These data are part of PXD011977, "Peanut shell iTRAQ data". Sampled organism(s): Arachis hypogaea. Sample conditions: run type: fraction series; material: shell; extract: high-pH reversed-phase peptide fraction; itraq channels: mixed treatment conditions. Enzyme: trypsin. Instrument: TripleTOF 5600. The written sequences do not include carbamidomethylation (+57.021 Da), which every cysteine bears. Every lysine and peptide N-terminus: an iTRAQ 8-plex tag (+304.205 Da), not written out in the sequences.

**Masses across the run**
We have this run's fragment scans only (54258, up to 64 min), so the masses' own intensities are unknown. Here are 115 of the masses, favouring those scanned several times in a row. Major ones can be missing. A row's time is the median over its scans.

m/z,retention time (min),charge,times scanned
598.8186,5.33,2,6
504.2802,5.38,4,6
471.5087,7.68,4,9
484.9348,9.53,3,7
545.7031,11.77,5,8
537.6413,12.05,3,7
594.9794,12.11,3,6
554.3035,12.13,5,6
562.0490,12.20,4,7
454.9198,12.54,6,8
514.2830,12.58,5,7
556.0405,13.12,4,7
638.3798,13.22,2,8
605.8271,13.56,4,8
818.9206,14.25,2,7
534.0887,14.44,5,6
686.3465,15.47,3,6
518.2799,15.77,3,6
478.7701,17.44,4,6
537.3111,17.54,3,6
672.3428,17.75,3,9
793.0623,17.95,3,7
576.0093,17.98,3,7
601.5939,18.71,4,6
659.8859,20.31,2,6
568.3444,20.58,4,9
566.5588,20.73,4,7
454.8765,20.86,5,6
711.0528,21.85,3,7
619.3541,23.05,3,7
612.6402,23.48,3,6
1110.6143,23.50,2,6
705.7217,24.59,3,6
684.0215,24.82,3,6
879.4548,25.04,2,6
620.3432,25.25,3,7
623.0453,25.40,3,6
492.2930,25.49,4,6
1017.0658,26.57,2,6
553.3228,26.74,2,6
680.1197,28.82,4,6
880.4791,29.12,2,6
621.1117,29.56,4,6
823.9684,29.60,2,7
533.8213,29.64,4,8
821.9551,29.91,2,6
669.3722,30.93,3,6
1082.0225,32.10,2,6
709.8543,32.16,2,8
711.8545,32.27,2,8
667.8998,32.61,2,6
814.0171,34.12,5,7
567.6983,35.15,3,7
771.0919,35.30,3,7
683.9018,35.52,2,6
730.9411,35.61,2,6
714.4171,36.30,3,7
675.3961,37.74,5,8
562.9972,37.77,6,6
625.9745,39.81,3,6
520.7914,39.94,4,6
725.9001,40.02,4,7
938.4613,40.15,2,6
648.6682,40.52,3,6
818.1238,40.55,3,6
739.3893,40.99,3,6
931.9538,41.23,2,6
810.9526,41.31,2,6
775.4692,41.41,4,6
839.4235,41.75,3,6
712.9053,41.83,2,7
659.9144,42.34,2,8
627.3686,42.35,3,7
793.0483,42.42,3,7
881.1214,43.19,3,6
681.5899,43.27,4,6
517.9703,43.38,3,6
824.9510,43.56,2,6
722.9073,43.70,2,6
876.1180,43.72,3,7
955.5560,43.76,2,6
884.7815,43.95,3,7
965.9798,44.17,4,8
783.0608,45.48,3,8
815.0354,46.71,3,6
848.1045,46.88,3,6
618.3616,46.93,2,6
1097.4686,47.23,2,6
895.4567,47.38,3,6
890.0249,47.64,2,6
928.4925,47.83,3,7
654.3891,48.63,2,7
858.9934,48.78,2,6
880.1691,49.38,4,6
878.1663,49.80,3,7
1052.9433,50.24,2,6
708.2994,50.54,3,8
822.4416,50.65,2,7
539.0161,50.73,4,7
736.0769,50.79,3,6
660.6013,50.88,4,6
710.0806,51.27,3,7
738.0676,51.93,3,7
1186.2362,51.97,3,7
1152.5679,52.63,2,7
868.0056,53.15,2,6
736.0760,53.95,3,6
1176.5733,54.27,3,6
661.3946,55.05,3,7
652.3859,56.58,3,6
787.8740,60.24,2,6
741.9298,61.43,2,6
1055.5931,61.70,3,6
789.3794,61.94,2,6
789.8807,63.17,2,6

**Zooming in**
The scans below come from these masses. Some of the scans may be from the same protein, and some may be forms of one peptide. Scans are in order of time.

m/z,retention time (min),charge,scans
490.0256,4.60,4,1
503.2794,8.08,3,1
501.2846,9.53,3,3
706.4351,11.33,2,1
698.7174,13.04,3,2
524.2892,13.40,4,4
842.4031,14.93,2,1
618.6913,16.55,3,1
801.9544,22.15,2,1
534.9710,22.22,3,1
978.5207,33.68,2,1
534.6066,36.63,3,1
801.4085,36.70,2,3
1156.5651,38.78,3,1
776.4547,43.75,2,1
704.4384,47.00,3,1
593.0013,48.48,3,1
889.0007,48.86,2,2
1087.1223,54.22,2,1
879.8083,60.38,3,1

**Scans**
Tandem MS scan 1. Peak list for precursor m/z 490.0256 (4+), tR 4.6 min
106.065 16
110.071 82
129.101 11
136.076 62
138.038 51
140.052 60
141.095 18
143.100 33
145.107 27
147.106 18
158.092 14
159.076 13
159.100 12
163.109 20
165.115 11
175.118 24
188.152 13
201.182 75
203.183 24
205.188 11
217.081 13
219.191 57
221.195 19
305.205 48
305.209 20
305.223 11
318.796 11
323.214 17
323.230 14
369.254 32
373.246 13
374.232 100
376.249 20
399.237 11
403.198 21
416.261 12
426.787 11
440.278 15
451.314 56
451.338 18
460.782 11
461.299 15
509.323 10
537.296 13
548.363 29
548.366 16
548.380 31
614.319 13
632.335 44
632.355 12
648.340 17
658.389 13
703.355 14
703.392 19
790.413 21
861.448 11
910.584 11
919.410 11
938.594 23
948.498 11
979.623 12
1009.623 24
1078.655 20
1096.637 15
Likeliest peptide: KNSASASASEQLR, 0.99
Protein: Protein CMSS1 (DS421_19g668460, A0A6B9VE79)
Annotation: y1 = 175.118; y3 = 416.261; y5 = 632.335; y7 = 790.413; y8 = 861.448; b1^2 = 369.254; b3 = 938.594; b4 = 1009.623; b5 = 1096.637; y1-17 = 158.092; y3-17 = 399.237; y5-18 = 614.319; b5-18 = 1078.655; a3 = 910.584; whole tag = 305.209

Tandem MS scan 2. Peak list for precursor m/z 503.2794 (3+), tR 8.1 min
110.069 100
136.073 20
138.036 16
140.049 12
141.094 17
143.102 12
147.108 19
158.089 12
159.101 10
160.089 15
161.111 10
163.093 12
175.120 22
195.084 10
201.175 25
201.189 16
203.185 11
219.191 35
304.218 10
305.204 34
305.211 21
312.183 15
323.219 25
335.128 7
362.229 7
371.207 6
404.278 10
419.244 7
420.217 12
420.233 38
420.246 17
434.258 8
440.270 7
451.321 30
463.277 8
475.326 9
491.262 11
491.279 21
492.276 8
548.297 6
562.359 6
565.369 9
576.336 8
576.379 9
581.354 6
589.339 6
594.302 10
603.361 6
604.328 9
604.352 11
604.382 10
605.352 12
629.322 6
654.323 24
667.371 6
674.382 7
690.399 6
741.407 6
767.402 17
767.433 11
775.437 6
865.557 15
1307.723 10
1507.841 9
Likeliest peptide: DALHIGGVEHR, 0.99
Protein: Probable glucan 1,3-alpha-glucosidase (Ahy_B08g089200, A0A444XX03)
Annotation: y1 = 175.120; y2 = 312.183; y6 = 654.323; y7 = 767.402; b1 = 420.246; b2 = 491.279; b3 = 604.352; b4 = 741.407; b4^2 = 371.207; b10^2 = 667.371; a2 = 463.277; H immonium = 110.069; whole tag = 305.211

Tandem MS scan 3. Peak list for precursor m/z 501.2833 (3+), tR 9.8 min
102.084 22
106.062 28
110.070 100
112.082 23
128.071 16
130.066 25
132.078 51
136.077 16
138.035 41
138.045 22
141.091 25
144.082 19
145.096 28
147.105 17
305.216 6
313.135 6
Likeliest peptide: EKISGCSL, 0.60; else other, 0.40
Protein: Uncharacterized protein (Ahy_A05g023834, A0A445D4M9), if the peptide is right
Annotation: no assignments

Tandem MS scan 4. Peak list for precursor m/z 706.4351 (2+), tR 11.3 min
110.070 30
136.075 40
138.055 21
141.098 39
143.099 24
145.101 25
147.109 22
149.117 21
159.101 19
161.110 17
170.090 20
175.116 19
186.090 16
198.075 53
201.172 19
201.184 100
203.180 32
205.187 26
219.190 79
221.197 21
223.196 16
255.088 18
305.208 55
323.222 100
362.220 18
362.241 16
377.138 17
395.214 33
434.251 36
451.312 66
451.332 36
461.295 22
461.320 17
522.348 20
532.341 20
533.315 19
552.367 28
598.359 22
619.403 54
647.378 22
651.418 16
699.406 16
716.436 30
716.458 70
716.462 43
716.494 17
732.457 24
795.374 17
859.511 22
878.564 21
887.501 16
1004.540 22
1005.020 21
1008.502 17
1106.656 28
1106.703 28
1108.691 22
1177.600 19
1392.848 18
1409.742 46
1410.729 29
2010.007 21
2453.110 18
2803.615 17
Likeliest peptide: EVNIVTK via the M+1 peak, 0.65; else other, 0.35
Protein: UspA domain-containing protein (Ahy_A02g006994, A0A445AJS0), if the peptide is right
Annotation: y1 = 451.312; y2 = 552.367; y3 = 651.418; y5 = 878.564; b1 = 434.251; b2 = 533.315; b3 = 647.378; b5 = 859.511; whole tag = 305.208

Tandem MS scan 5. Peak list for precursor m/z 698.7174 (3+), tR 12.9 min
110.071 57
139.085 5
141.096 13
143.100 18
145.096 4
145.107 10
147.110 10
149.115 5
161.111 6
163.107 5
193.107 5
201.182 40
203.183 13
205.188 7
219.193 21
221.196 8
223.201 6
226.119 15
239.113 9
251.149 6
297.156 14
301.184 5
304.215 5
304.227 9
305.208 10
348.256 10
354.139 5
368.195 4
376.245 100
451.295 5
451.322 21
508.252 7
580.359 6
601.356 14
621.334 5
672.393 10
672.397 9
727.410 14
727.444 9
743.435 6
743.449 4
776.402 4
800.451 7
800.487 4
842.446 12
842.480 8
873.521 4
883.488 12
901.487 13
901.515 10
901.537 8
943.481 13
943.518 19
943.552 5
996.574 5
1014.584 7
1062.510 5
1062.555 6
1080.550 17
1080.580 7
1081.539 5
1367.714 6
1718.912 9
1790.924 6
Likeliest peptide: APQAAGTIHTDFEK, 0.99
Protein: Obg-like ATPase 1 (Ahy_B04g069871, A0A444ZDX5)
Annotation: y1 = 451.322; y2 = 580.359; y4 = 842.446; y5 = 943.518; y6 = 1080.550; y13 = 1718.912; b1 = 376.245; b3 = 601.356; b4 = 672.397; b5 = 743.435; b6 = 800.451; b7 = 901.515; b8 = 1014.584; b11 = 1367.714; y6-18 = 1062.555; b7-18 = 883.488; b8-18 = 996.574; a1 = 348.256; int. PQ = 226.119; int. HT = 239.113; int. IH = 251.149; int. PQA = 297.156; int. HTD = 354.139; int. PQAA = 368.195; H immonium = 110.071

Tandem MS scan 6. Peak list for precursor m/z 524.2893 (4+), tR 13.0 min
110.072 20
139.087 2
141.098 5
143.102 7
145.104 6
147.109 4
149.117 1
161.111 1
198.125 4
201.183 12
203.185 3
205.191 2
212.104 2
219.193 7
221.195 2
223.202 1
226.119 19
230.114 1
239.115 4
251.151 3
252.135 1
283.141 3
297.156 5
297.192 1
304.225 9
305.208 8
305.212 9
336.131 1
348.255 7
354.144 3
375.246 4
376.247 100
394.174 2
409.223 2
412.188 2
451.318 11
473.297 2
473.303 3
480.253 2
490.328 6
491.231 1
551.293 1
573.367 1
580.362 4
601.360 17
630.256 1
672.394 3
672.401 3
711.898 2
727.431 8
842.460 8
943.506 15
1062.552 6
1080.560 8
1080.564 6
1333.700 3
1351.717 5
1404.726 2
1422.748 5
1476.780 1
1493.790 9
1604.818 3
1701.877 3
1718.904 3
The same neutral mass as scan 5, at another charge and at about the same time. The peaks in common include scan 5's b3, b4, y1, y2, y4, y5, y6 and y13.
Likeliest peptide: APQAAGTIHTDFEK, 0.99
Protein: Obg-like ATPase 1 (Ahy_B04g069871, A0A444ZDX5)
Annotation: y1 = 451.318; y2 = 580.362; y3 = 727.431; y4 = 842.460; y5 = 943.506; y6 = 1080.564; y9 = 1351.717; y10 = 1422.748; y11 = 1493.790; y13 = 1718.904; b1 = 376.247; b2 = 473.303; b3 = 601.360; b4 = 672.401; y6-18 = 1062.552; y9-18 = 1333.700; y12-17 = 1604.818; y13-17 = 1701.877; a1 = 348.255; a3 = 573.367; int. PQ-28 = 198.125; int. AGT-18 = 212.104; int. PQ = 226.119; int. AGT = 230.114; int. HT = 239.115; int. IH = 251.151; int. PQA = 297.156; int. HTD-18 = 336.131; int. HTD = 354.144; int. GTIH = 409.223; H immonium = 110.072; whole tag = 305.212

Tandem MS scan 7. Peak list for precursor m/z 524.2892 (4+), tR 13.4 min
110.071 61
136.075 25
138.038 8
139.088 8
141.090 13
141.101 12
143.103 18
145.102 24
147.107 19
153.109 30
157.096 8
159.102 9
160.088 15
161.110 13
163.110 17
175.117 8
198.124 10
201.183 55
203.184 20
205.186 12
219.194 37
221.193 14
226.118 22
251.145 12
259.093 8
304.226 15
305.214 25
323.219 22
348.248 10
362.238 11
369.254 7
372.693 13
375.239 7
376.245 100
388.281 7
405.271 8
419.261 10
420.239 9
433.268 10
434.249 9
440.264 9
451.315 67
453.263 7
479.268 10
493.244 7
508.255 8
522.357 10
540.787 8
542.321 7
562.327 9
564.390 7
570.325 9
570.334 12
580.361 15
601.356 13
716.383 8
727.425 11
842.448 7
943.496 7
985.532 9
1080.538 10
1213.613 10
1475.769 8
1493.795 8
The same precursor as scan 6 and at about the same time. Recurring here: that scan's b1, b3, y1, y2, y3, y4, y5 and y11.
Likeliest peptide: APQAAGTIHTDFEK, 0.99
Protein: Obg-like ATPase 1 (Ahy_B04g069871, A0A444ZDX5)
Annotation: y1 = 451.315; y2 = 580.361; y3 = 727.425; y4 = 842.448; y5 = 943.496; y6^2 = 540.787; y11 = 1493.795; b1 = 376.245; b3 = 601.356; y11-18 = 1475.769; a1 = 348.248; H immonium = 110.071

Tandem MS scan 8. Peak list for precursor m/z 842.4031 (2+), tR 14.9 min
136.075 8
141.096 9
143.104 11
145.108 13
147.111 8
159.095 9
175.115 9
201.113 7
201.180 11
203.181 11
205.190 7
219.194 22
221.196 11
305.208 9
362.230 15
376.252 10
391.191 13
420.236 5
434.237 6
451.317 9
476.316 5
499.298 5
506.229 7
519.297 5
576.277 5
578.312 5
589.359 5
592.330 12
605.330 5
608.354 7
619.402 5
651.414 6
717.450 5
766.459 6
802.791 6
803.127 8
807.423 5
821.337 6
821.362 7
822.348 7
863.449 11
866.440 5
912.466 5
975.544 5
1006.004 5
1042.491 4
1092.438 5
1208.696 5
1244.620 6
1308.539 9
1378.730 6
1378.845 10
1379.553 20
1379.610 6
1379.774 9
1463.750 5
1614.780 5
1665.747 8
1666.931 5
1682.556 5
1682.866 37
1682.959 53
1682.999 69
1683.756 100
Likeliest peptide: ATDVGDWEDSER, 0.90
Protein: Uncharacterized protein (Ahy_A01g003701, A0A445ETZ8)
Annotation: y3 = 391.191; y4 = 506.229; y6 = 821.337; y9 = 1092.438; y11 = 1308.539; b1 = 376.252; b3 = 592.330; b6 = 863.449; W immonium = 159.095

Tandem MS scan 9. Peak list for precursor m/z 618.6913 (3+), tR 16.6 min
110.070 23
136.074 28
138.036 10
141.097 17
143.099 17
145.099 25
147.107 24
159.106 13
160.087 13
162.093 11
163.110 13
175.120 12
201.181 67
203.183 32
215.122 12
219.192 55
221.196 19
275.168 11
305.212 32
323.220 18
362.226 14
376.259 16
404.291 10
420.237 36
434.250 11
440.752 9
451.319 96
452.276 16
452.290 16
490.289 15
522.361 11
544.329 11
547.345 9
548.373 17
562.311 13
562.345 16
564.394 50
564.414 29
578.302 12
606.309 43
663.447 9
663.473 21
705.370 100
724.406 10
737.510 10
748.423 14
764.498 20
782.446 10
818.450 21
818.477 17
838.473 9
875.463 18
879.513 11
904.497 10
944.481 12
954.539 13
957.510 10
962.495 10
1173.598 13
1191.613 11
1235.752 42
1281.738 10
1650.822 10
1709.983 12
Likeliest peptide: N[Deamidated]GEVLGSQTVLK, 0.99
Protein: Paladin (Ahy_B06g080845, A0A444YJC2)
Annotation: y1 = 451.319; y2 = 564.394; y3 = 663.473; b1 = 420.237; b3 = 606.309; b4 = 705.370; b5 = 818.450; b6 = 875.463; b7 = 962.495; b9 = 1191.613; b7-18 = 944.481; b9-18 = 1173.598; a3 = 578.302; whole tag = 305.212

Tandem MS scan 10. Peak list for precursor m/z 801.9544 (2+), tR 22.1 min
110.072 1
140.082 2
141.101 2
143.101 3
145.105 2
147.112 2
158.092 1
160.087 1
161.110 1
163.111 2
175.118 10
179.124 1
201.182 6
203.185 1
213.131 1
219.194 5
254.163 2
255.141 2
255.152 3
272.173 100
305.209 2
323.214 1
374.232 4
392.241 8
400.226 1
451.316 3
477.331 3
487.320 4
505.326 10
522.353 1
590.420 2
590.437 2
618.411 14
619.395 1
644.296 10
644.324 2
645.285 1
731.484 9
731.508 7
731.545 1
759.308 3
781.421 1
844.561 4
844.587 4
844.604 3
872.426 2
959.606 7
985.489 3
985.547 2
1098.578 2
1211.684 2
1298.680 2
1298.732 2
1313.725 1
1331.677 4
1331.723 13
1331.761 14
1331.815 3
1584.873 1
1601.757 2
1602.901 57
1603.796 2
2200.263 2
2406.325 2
Likeliest peptide: SLIIIN[Deamidated]GAEDPR, 0.99
Protein: Peptidase S9 prolyl oligopeptidase catalytic domain-containing protein (Ahy_A10g048149, A0A445B4E2)
Annotation: y1 = 175.118; y2 = 272.173; y6 = 644.296; y8 = 872.426; y9 = 985.489; y10 = 1098.578; y11 = 1211.684; b1 = 392.241; b2 = 505.326; b3 = 618.411; b4 = 731.508; b5 = 844.587; b6 = 959.606; b10 = 1331.723; y1-17 = 158.092; y2-18 = 254.163; y2-17 = 255.141; b2-18 = 487.320; b10-18 = 1313.725; a2 = 477.331; a3 = 590.420; precursor = 1602.901

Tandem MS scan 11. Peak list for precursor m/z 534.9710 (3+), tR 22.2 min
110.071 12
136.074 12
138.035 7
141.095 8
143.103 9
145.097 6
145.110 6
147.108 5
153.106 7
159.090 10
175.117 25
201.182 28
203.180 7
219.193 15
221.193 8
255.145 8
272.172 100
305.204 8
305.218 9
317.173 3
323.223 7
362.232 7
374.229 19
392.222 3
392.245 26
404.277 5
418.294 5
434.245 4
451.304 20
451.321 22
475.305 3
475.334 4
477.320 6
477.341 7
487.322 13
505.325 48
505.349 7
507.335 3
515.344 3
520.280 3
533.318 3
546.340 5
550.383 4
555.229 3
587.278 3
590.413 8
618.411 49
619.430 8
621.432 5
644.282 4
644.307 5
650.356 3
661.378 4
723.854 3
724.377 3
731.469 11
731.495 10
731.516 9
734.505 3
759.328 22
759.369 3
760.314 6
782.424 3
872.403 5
Same neutral mass as scan 10, in a different charge state and at about the same time. Shared peaks include that scan's b1, b2, b3, b4, y1, y2 and y6.
Likeliest peptide: SLIIIN[Deamidated]GAEDPR, 0.99
Protein: Peptidase S9 prolyl oligopeptidase catalytic domain-containing protein (Ahy_A10g048149, A0A445B4E2)
Annotation: y1 = 175.117; y2 = 272.172; y5 = 587.278; y6 = 644.307; y7 = 759.328; y8 = 872.403; b1 = 392.245; b2 = 505.325; b3 = 618.411; b4 = 731.495; y2-17 = 255.145; b2-18 = 487.322; a2 = 477.341; a3 = 590.413

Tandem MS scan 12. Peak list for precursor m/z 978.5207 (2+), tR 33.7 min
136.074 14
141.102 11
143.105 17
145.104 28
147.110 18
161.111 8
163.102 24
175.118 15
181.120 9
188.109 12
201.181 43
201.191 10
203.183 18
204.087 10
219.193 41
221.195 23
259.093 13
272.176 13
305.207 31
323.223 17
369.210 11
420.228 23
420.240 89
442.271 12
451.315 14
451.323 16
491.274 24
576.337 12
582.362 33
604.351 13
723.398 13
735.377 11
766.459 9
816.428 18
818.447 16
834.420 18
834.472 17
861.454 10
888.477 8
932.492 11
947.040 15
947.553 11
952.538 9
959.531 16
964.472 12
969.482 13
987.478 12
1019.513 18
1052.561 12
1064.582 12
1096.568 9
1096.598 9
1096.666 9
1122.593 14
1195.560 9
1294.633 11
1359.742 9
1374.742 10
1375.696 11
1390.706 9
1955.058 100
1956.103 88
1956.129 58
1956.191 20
Likeliest peptide: N[Deamidated]ALETYVYN[Deamidated]MK, 0.90; else N[Deamidated]ALETYVYNMK via the M+1 peak, 0.05
The 1 Da shift has two readings: isotope or deamidation.
Protein: Luminal-binding protein (Ahy_B03g064609, A0A444ZZY1)
Annotation, taking the likeliest candidate: y1 = 451.315; y2 = 582.362; y5 = 959.531; y6 = 1122.593; b1 = 420.240; b2 = 491.274; b3 = 604.351; b7 = 1096.598; b5-18 = 816.428; Y immonium = 136.074

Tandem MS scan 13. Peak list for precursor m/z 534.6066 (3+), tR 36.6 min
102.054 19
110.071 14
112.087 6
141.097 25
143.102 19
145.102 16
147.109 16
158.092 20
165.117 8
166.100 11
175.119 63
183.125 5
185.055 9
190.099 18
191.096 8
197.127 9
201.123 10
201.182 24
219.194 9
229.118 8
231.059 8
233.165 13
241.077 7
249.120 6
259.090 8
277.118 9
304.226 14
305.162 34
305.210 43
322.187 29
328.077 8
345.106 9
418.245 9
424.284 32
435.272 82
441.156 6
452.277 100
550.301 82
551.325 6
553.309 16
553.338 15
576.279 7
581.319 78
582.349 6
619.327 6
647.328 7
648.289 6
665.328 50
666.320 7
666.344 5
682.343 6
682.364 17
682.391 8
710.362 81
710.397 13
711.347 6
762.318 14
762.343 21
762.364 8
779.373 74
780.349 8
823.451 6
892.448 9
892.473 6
Likeliest peptide: FEELNN[Deamidated]DLFR, 0.99
Protein: Luminal-binding protein (Ahy_B03g064609, A0A444ZZY1)
Annotation: y1 = 175.119; y2 = 322.187; y3 = 435.272; y4 = 550.301; y5 = 665.328; y6 = 779.373; y7 = 892.448; b1 = 452.277; b2 = 581.319; b3 = 710.362; b4 = 823.451; y1-17 = 158.092; y2-17 = 305.162; y3-17 = 418.245; y5-17 = 648.289; y6-17 = 762.343; a1 = 424.284; a2 = 553.338; a3 = 682.364; int. DL-28 = 201.123; int. DL = 229.118; int. N[Deamidated]D = 231.059; int. EE = 259.090; int. NN[Deamidated]D = 345.106; E immonium = 102.054; R-17 immonium = 112.087; whole tag = 305.210

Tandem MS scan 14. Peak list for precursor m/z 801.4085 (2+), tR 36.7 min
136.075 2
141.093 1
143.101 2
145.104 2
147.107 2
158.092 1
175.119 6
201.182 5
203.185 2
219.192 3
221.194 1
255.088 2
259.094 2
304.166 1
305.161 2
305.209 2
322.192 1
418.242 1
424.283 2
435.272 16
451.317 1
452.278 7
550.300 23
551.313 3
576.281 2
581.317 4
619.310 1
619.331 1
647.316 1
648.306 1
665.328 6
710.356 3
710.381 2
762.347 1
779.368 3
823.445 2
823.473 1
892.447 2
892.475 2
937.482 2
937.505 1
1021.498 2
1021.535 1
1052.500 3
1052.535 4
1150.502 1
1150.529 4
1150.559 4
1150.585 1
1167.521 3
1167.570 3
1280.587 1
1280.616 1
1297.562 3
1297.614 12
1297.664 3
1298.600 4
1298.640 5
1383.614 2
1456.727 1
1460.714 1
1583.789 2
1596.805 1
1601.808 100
Same neutral mass as scan 13, at another charge and at about the same time. The peaks in common include that scan's b4, y1, y2, y3, y4, y5, y6 and y7.
Likeliest peptide: FEELNN[Deamidated]DLFR, 0.99
Protein: Luminal-binding protein (Ahy_B03g064609, A0A444ZZY1)
Annotation: y1 = 175.119; y2 = 322.192; y3 = 435.272; y4 = 550.300; y5 = 665.328; y6 = 779.368; y7 = 892.447; y8 = 1021.498; y9 = 1150.529; b1 = 452.278; b2 = 581.317; b3 = 710.356; b4 = 823.445; b5 = 937.482; b6 = 1052.535; b7 = 1167.570; b8 = 1280.616; y1-17 = 158.092; y2-17 = 305.161; y3-17 = 418.242; y5-18 = 647.316; y5-17 = 648.306; y6-17 = 762.347; a1 = 424.283; precursor = 1601.808

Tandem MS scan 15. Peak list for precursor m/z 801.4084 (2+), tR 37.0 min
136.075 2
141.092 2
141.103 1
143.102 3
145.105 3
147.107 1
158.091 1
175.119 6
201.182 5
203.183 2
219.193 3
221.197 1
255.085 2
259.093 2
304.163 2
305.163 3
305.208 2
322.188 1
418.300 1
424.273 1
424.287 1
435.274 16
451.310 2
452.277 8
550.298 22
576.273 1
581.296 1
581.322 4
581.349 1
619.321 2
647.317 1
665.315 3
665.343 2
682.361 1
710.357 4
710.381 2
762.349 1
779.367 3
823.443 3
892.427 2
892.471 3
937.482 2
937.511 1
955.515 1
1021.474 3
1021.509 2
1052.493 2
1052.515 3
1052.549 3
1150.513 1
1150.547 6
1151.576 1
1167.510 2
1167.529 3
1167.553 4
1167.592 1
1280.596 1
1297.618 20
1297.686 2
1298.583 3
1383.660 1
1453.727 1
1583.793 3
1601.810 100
The same precursor as scan 14 and at about the same time. The peaks in common include that scan's y1, y2, y3, y4, y5, y6, y8 and y9.
Likeliest peptide: FEELNN[Deamidated]DLFR, 0.95
Protein: Luminal-binding protein (Ahy_B03g064609, A0A444ZZY1)
Annotation: y1 = 175.119; y2 = 322.188; y3 = 435.274; y4 = 550.298; y5 = 665.315; y6 = 779.367; y8 = 1021.509; y9 = 1150.547; b1 = 452.277; b2 = 581.322; b3 = 710.357; b4 = 823.443; b5 = 937.482; b6 = 1052.515; b7 = 1167.553; y1-17 = 158.091; y2-17 = 305.163; y5-18 = 647.317; y6-17 = 762.349; b7-17 = 1150.513; a1 = 424.287; a3 = 682.361; precursor = 1601.810

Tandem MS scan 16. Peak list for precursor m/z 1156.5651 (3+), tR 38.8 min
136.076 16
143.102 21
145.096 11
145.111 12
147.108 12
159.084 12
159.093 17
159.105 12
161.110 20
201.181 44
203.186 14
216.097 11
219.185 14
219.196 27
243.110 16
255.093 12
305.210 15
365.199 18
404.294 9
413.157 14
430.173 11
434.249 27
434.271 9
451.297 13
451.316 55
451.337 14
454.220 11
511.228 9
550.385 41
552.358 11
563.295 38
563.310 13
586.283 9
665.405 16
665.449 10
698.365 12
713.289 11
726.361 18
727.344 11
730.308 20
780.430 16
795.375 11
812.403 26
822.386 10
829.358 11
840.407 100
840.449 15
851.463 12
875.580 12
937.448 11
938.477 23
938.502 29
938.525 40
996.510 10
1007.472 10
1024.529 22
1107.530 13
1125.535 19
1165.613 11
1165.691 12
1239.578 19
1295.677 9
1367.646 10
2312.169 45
Likeliest peptide: EEYNPSTNQSDVVGYWENISADDVK, 0.99
Protein: Paladin (Ahy_B06g080845, A0A444YJC2)
Annotation: y1 = 451.316; y2 = 550.385; y3 = 665.405; y4 = 780.430; y5 = 851.463; y6 = 938.502; b1 = 434.249; b2 = 563.295; b3 = 726.361; b4 = 840.407; b5 = 937.448; b7 = 1125.535; b8 = 1239.578; b9 = 1367.646; b4-18 = 822.386; b6-17 = 1007.472; b7-18 = 1107.530; a3 = 698.365; a4 = 812.403; int. TN = 216.097; int. WEN = 430.173; Y immonium = 136.076; W immonium = 159.093; whole tag = 305.210

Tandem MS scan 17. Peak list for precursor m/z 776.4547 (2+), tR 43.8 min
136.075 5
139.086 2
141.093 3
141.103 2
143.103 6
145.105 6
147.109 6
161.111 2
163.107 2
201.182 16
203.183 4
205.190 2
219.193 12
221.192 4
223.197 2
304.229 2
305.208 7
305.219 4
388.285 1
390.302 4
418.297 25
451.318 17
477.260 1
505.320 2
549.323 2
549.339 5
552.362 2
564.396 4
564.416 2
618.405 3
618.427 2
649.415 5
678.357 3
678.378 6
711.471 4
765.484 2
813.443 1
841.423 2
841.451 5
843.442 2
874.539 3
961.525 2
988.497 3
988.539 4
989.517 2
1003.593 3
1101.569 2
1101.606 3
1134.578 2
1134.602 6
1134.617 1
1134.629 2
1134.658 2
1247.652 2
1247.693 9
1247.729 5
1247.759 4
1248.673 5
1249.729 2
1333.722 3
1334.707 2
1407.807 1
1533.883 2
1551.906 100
Likeliest peptide: IMEYFIK, 0.99
Protein: Luminal-binding protein (Ahy_B03g064609, A0A444ZZY1)
Annotation: y1 = 451.318; y2 = 564.396; y3 = 711.471; y4 = 874.539; y5 = 1003.593; y6 = 1134.617; b1 = 418.297; b2 = 549.339; b3 = 678.378; b4 = 841.451; b5 = 988.497; b6 = 1101.606; a1 = 390.302; a4 = 813.443; precursor = 1551.906; Y immonium = 136.075

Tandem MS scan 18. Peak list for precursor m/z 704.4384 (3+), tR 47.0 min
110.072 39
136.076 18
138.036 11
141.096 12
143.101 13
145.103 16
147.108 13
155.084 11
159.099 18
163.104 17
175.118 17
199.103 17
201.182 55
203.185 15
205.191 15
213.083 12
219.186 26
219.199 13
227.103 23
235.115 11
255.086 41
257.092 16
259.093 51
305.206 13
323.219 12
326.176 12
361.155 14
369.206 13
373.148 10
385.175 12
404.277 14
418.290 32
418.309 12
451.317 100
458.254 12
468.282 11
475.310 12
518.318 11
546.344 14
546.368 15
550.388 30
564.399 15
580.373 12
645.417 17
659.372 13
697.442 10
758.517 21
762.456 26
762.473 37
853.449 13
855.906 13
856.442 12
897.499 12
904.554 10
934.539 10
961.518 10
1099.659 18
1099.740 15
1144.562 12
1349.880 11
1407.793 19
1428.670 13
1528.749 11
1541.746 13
Likeliest peptide: LQVLLLDIHPDVK, 0.99
Protein: Protein CMSS1 (DS421_19g668460, A0A6B9VE79)
Annotation: y1 = 451.317; y2 = 550.388; y4 = 762.473; b1 = 418.290; b3 = 645.417; b4 = 758.517; H immonium = 110.072

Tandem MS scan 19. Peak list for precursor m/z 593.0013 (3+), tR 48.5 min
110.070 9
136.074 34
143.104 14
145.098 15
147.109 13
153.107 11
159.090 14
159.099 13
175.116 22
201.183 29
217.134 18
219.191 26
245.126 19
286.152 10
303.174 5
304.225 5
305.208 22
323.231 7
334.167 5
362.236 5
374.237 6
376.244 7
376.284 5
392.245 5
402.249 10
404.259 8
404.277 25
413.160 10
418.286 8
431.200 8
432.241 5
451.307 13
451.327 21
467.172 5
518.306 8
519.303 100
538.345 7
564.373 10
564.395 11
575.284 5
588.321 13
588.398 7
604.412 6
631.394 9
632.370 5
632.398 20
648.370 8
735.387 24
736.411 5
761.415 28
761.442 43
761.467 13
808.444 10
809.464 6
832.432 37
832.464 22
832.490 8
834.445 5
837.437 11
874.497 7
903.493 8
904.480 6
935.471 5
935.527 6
Likeliest peptide: VDIELAPFWVQR, 0.99
Protein: Probable glucan 1,3-alpha-glucosidase (Ahy_B08g089200, A0A444XX03)
Annotation: y1 = 175.116; y2 = 303.174; y3 = 402.249; y4 = 588.321; y5 = 735.387; y6 = 832.432; y7 = 903.493; b1 = 404.277; b2 = 519.303; b3 = 632.398; b4 = 761.442; b5 = 874.497; y2-17 = 286.152; a1 = 376.284; W immonium = 159.090; whole tag = 305.208

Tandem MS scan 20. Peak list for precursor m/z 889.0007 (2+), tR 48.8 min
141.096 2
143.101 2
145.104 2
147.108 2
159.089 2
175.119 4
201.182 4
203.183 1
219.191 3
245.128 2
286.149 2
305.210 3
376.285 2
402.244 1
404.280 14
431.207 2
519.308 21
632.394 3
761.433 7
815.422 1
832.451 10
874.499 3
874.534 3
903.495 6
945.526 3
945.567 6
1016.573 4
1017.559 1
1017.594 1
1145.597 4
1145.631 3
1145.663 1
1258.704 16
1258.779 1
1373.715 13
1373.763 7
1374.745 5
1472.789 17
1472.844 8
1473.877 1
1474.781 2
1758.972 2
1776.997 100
The same neutral mass as scan 19, in a different charge state and at about the same time. The peaks in common include that scan's b1, b2, b3, b4, y1, y3 and y7.
Likeliest peptide: VDIELAPFWVQR, 0.99
Protein: Probable glucan 1,3-alpha-glucosidase (Ahy_B08g089200, A0A444XX03)
Annotation: y1 = 175.119; y3 = 402.244; y6 = 832.451; y7 = 903.495; y8 = 1016.573; y9 = 1145.597; y10 = 1258.704; y11 = 1373.715; b1 = 404.280; b2 = 519.308; b3 = 632.394; b4 = 761.433; b5 = 874.534; b6 = 945.567; y2-17 = 286.149; y6-17 = 815.422; a1 = 376.285; precursor = 1776.997; int. PF = 245.128; int. PFW = 431.207; W immonium = 159.089; whole tag = 305.210

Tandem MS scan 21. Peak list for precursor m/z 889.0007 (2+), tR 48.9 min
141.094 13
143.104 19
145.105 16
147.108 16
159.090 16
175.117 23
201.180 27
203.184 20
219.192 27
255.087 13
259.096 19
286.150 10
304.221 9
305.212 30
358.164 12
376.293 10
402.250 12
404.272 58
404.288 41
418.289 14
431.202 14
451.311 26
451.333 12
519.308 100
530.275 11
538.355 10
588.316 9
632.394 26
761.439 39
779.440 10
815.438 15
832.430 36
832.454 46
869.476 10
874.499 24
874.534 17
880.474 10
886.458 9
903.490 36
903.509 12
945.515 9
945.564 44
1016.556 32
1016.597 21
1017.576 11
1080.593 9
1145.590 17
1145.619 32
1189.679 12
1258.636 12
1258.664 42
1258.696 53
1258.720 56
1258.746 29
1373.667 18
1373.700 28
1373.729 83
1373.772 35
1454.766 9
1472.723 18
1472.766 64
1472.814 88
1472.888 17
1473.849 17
Same precursor as scan 20 and at about the same time. Shared peaks include scan 20's y1, y3, y6, y7, y8, y9, y10 and y11.
Likeliest peptide: VDIELAPFWVQR, 0.99
Protein: Probable glucan 1,3-alpha-glucosidase (Ahy_B08g089200, A0A444XX03)
Annotation: y1 = 175.117; y3 = 402.250; y4 = 588.316; y6 = 832.454; y7 = 903.490; y8 = 1016.556; y9 = 1145.619; y10 = 1258.696; y11 = 1373.729; b1 = 404.288; b2 = 519.308; b3 = 632.394; b4 = 761.439; b5 = 874.534; b6 = 945.564; b8 = 1189.679; y2-17 = 286.150; y6-17 = 815.438; y7-17 = 886.458; a1 = 376.293; precursor-17^2 = 880.474; int. DIE = 358.164; W immonium = 159.090; whole tag = 305.212

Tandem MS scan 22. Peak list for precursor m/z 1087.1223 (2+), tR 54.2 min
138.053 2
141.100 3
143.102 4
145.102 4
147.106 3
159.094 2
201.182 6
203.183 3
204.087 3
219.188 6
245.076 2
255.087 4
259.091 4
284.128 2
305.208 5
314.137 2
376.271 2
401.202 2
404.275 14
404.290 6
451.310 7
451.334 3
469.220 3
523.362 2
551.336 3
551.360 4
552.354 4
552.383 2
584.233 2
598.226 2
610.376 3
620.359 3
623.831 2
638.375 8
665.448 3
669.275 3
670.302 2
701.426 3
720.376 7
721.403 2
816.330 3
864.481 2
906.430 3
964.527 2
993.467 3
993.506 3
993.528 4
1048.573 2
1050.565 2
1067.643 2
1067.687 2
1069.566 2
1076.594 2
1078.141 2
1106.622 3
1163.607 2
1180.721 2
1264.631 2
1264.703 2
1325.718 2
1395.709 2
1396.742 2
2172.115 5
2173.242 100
Likeliest peptide: VFSPEEISAMILTK, 0.99
Protein: a variant or close relative of Luminal-binding protein (Ahy_B03g064609, A0A444ZZY1)
Annotation: y1 = 451.310; y3 = 665.448; y7 = 1067.643; y8 = 1180.721; b1 = 404.275; b2 = 551.360; b3 = 638.375; b5 = 864.481; b6 = 993.528; b7 = 1106.622; b10 = 1395.709; b3-18 = 620.359; a2 = 523.362; a3 = 610.376; precursor = 2173.242

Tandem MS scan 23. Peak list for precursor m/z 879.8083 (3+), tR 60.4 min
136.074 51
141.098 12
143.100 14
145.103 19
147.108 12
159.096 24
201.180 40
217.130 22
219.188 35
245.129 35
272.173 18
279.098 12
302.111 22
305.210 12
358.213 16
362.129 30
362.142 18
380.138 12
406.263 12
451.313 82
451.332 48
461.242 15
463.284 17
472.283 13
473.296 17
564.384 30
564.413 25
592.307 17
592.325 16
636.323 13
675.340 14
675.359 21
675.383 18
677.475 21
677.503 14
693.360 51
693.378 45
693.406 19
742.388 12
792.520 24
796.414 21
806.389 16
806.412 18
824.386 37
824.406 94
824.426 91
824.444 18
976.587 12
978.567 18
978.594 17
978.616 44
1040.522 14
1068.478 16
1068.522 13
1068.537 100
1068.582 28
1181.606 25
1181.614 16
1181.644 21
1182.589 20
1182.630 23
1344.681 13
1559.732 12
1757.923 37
Likeliest peptide: TGETMPFIYDTVWDLIK, 0.99
Protein: Peptidase S9 prolyl oligopeptidase catalytic domain-containing protein (Ahy_A10g048149, A0A445B4E2)
Annotation: y1 = 451.313; y2 = 564.413; y3 = 677.475; y4 = 792.520; y5 = 978.594; b1 = 406.263; b2 = 463.284; b3 = 592.325; b4 = 693.378; b5 = 824.406; b7 = 1068.537; b8 = 1181.614; b9 = 1344.681; b4-18 = 675.359; b5-18 = 806.412; a5 = 796.414; int. PFI = 358.213; Y immonium = 136.074

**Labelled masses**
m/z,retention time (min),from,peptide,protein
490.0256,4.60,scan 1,KNSASASASEQLR,Protein CMSS1 (A0A6B9VE79)
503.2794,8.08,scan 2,DALHIGGVEHR,"Probable glucan 1,3-alpha-glucosidase (A0A444XX03)"
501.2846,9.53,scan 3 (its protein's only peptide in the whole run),EKISGCSL (uncertain),"Uncharacterized protein (A0A445D4M9), if the peptide is right (rests on one peptide)"
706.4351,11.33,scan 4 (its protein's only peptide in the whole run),EVNIVTK via the M+1 peak (uncertain),"UspA domain-containing protein (A0A445AJS0), if the peptide is right (rests on one peptide)"
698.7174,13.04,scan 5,APQAAGTIHTDFEK,Obg-like ATPase 1 (A0A444ZDX5)
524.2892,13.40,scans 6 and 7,APQAAGTIHTDFEK,Obg-like ATPase 1 (A0A444ZDX5)
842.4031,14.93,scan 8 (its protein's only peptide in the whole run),ATDVGDWEDSER,Uncharacterized protein (A0A445ETZ8) (rests on one peptide)
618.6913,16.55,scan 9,N[Deamidated]GEVLGSQTVLK,Paladin (A0A444YJC2)
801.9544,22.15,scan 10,SLIIIN[Deamidated]GAEDPR,Peptidase S9 prolyl oligopeptidase catalytic domain-containing protein (A0A445B4E2)
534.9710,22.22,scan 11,SLIIIN[Deamidated]GAEDPR,Peptidase S9 prolyl oligopeptidase catalytic domain-containing protein (A0A445B4E2)
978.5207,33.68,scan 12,N[Deamidated]ALETYVYN[Deamidated]MK,Luminal-binding protein (A0A444ZZY1)
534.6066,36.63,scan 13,FEELNN[Deamidated]DLFR,Luminal-binding protein (A0A444ZZY1)
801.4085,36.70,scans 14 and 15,FEELNN[Deamidated]DLFR,Luminal-binding protein (A0A444ZZY1)
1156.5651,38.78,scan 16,EEYNPSTNQSDVVGYWENISADDVK,Paladin (A0A444YJC2)
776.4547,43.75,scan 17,IMEYFIK,Luminal-binding protein (A0A444ZZY1)
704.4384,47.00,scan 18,LQVLLLDIHPDVK,Protein CMSS1 (A0A6B9VE79)
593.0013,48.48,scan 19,VDIELAPFWVQR,"Probable glucan 1,3-alpha-glucosidase (A0A444XX03)"
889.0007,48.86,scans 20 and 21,VDIELAPFWVQR,"Probable glucan 1,3-alpha-glucosidase (A0A444XX03)"
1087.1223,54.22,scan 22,VFSPEEISAMILTK,a variant or close relative of Luminal-binding protein (A0A444ZZY1)
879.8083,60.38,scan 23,TGETMPFIYDTVWDLIK,Peptidase S9 prolyl oligopeptidase catalytic domain-containing protein (A0A445B4E2)

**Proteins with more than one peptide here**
- Scans 1 and 18: 2 peptides of Protein CMSS1 (DS421_19g668460, A0A6B9VE79). These scans cover residues 31-43 and 194-206 of its 262 residues.
- Scans 2, 19, 20 and 21: 2 peptides of Probable glucan 1,3-alpha-glucosidase (Ahy_B08g089200, A0A444XX03). These scans cover residues 535-545 and 891-902 of its 927 residues.
- Scans 9 and 16: 2 peptides of Paladin (Ahy_B06g080845, A0A444YJC2). These scans cover residues 443-454 and 1016-1040 of its 1297 residues.
- Scans 10, 11 and 23: 2 peptides of Peptidase S9 prolyl oligopeptidase catalytic domain-containing protein (Ahy_A10g048149, A0A445B4E2). These scans cover residues 244-260 and 393-404 of its 475 residues.
- Scans 12, 13, 14, 15, 17 and 22: 4 peptides of Luminal-binding protein (Ahy_B03g064609, A0A444ZZY1) or of its close relatives.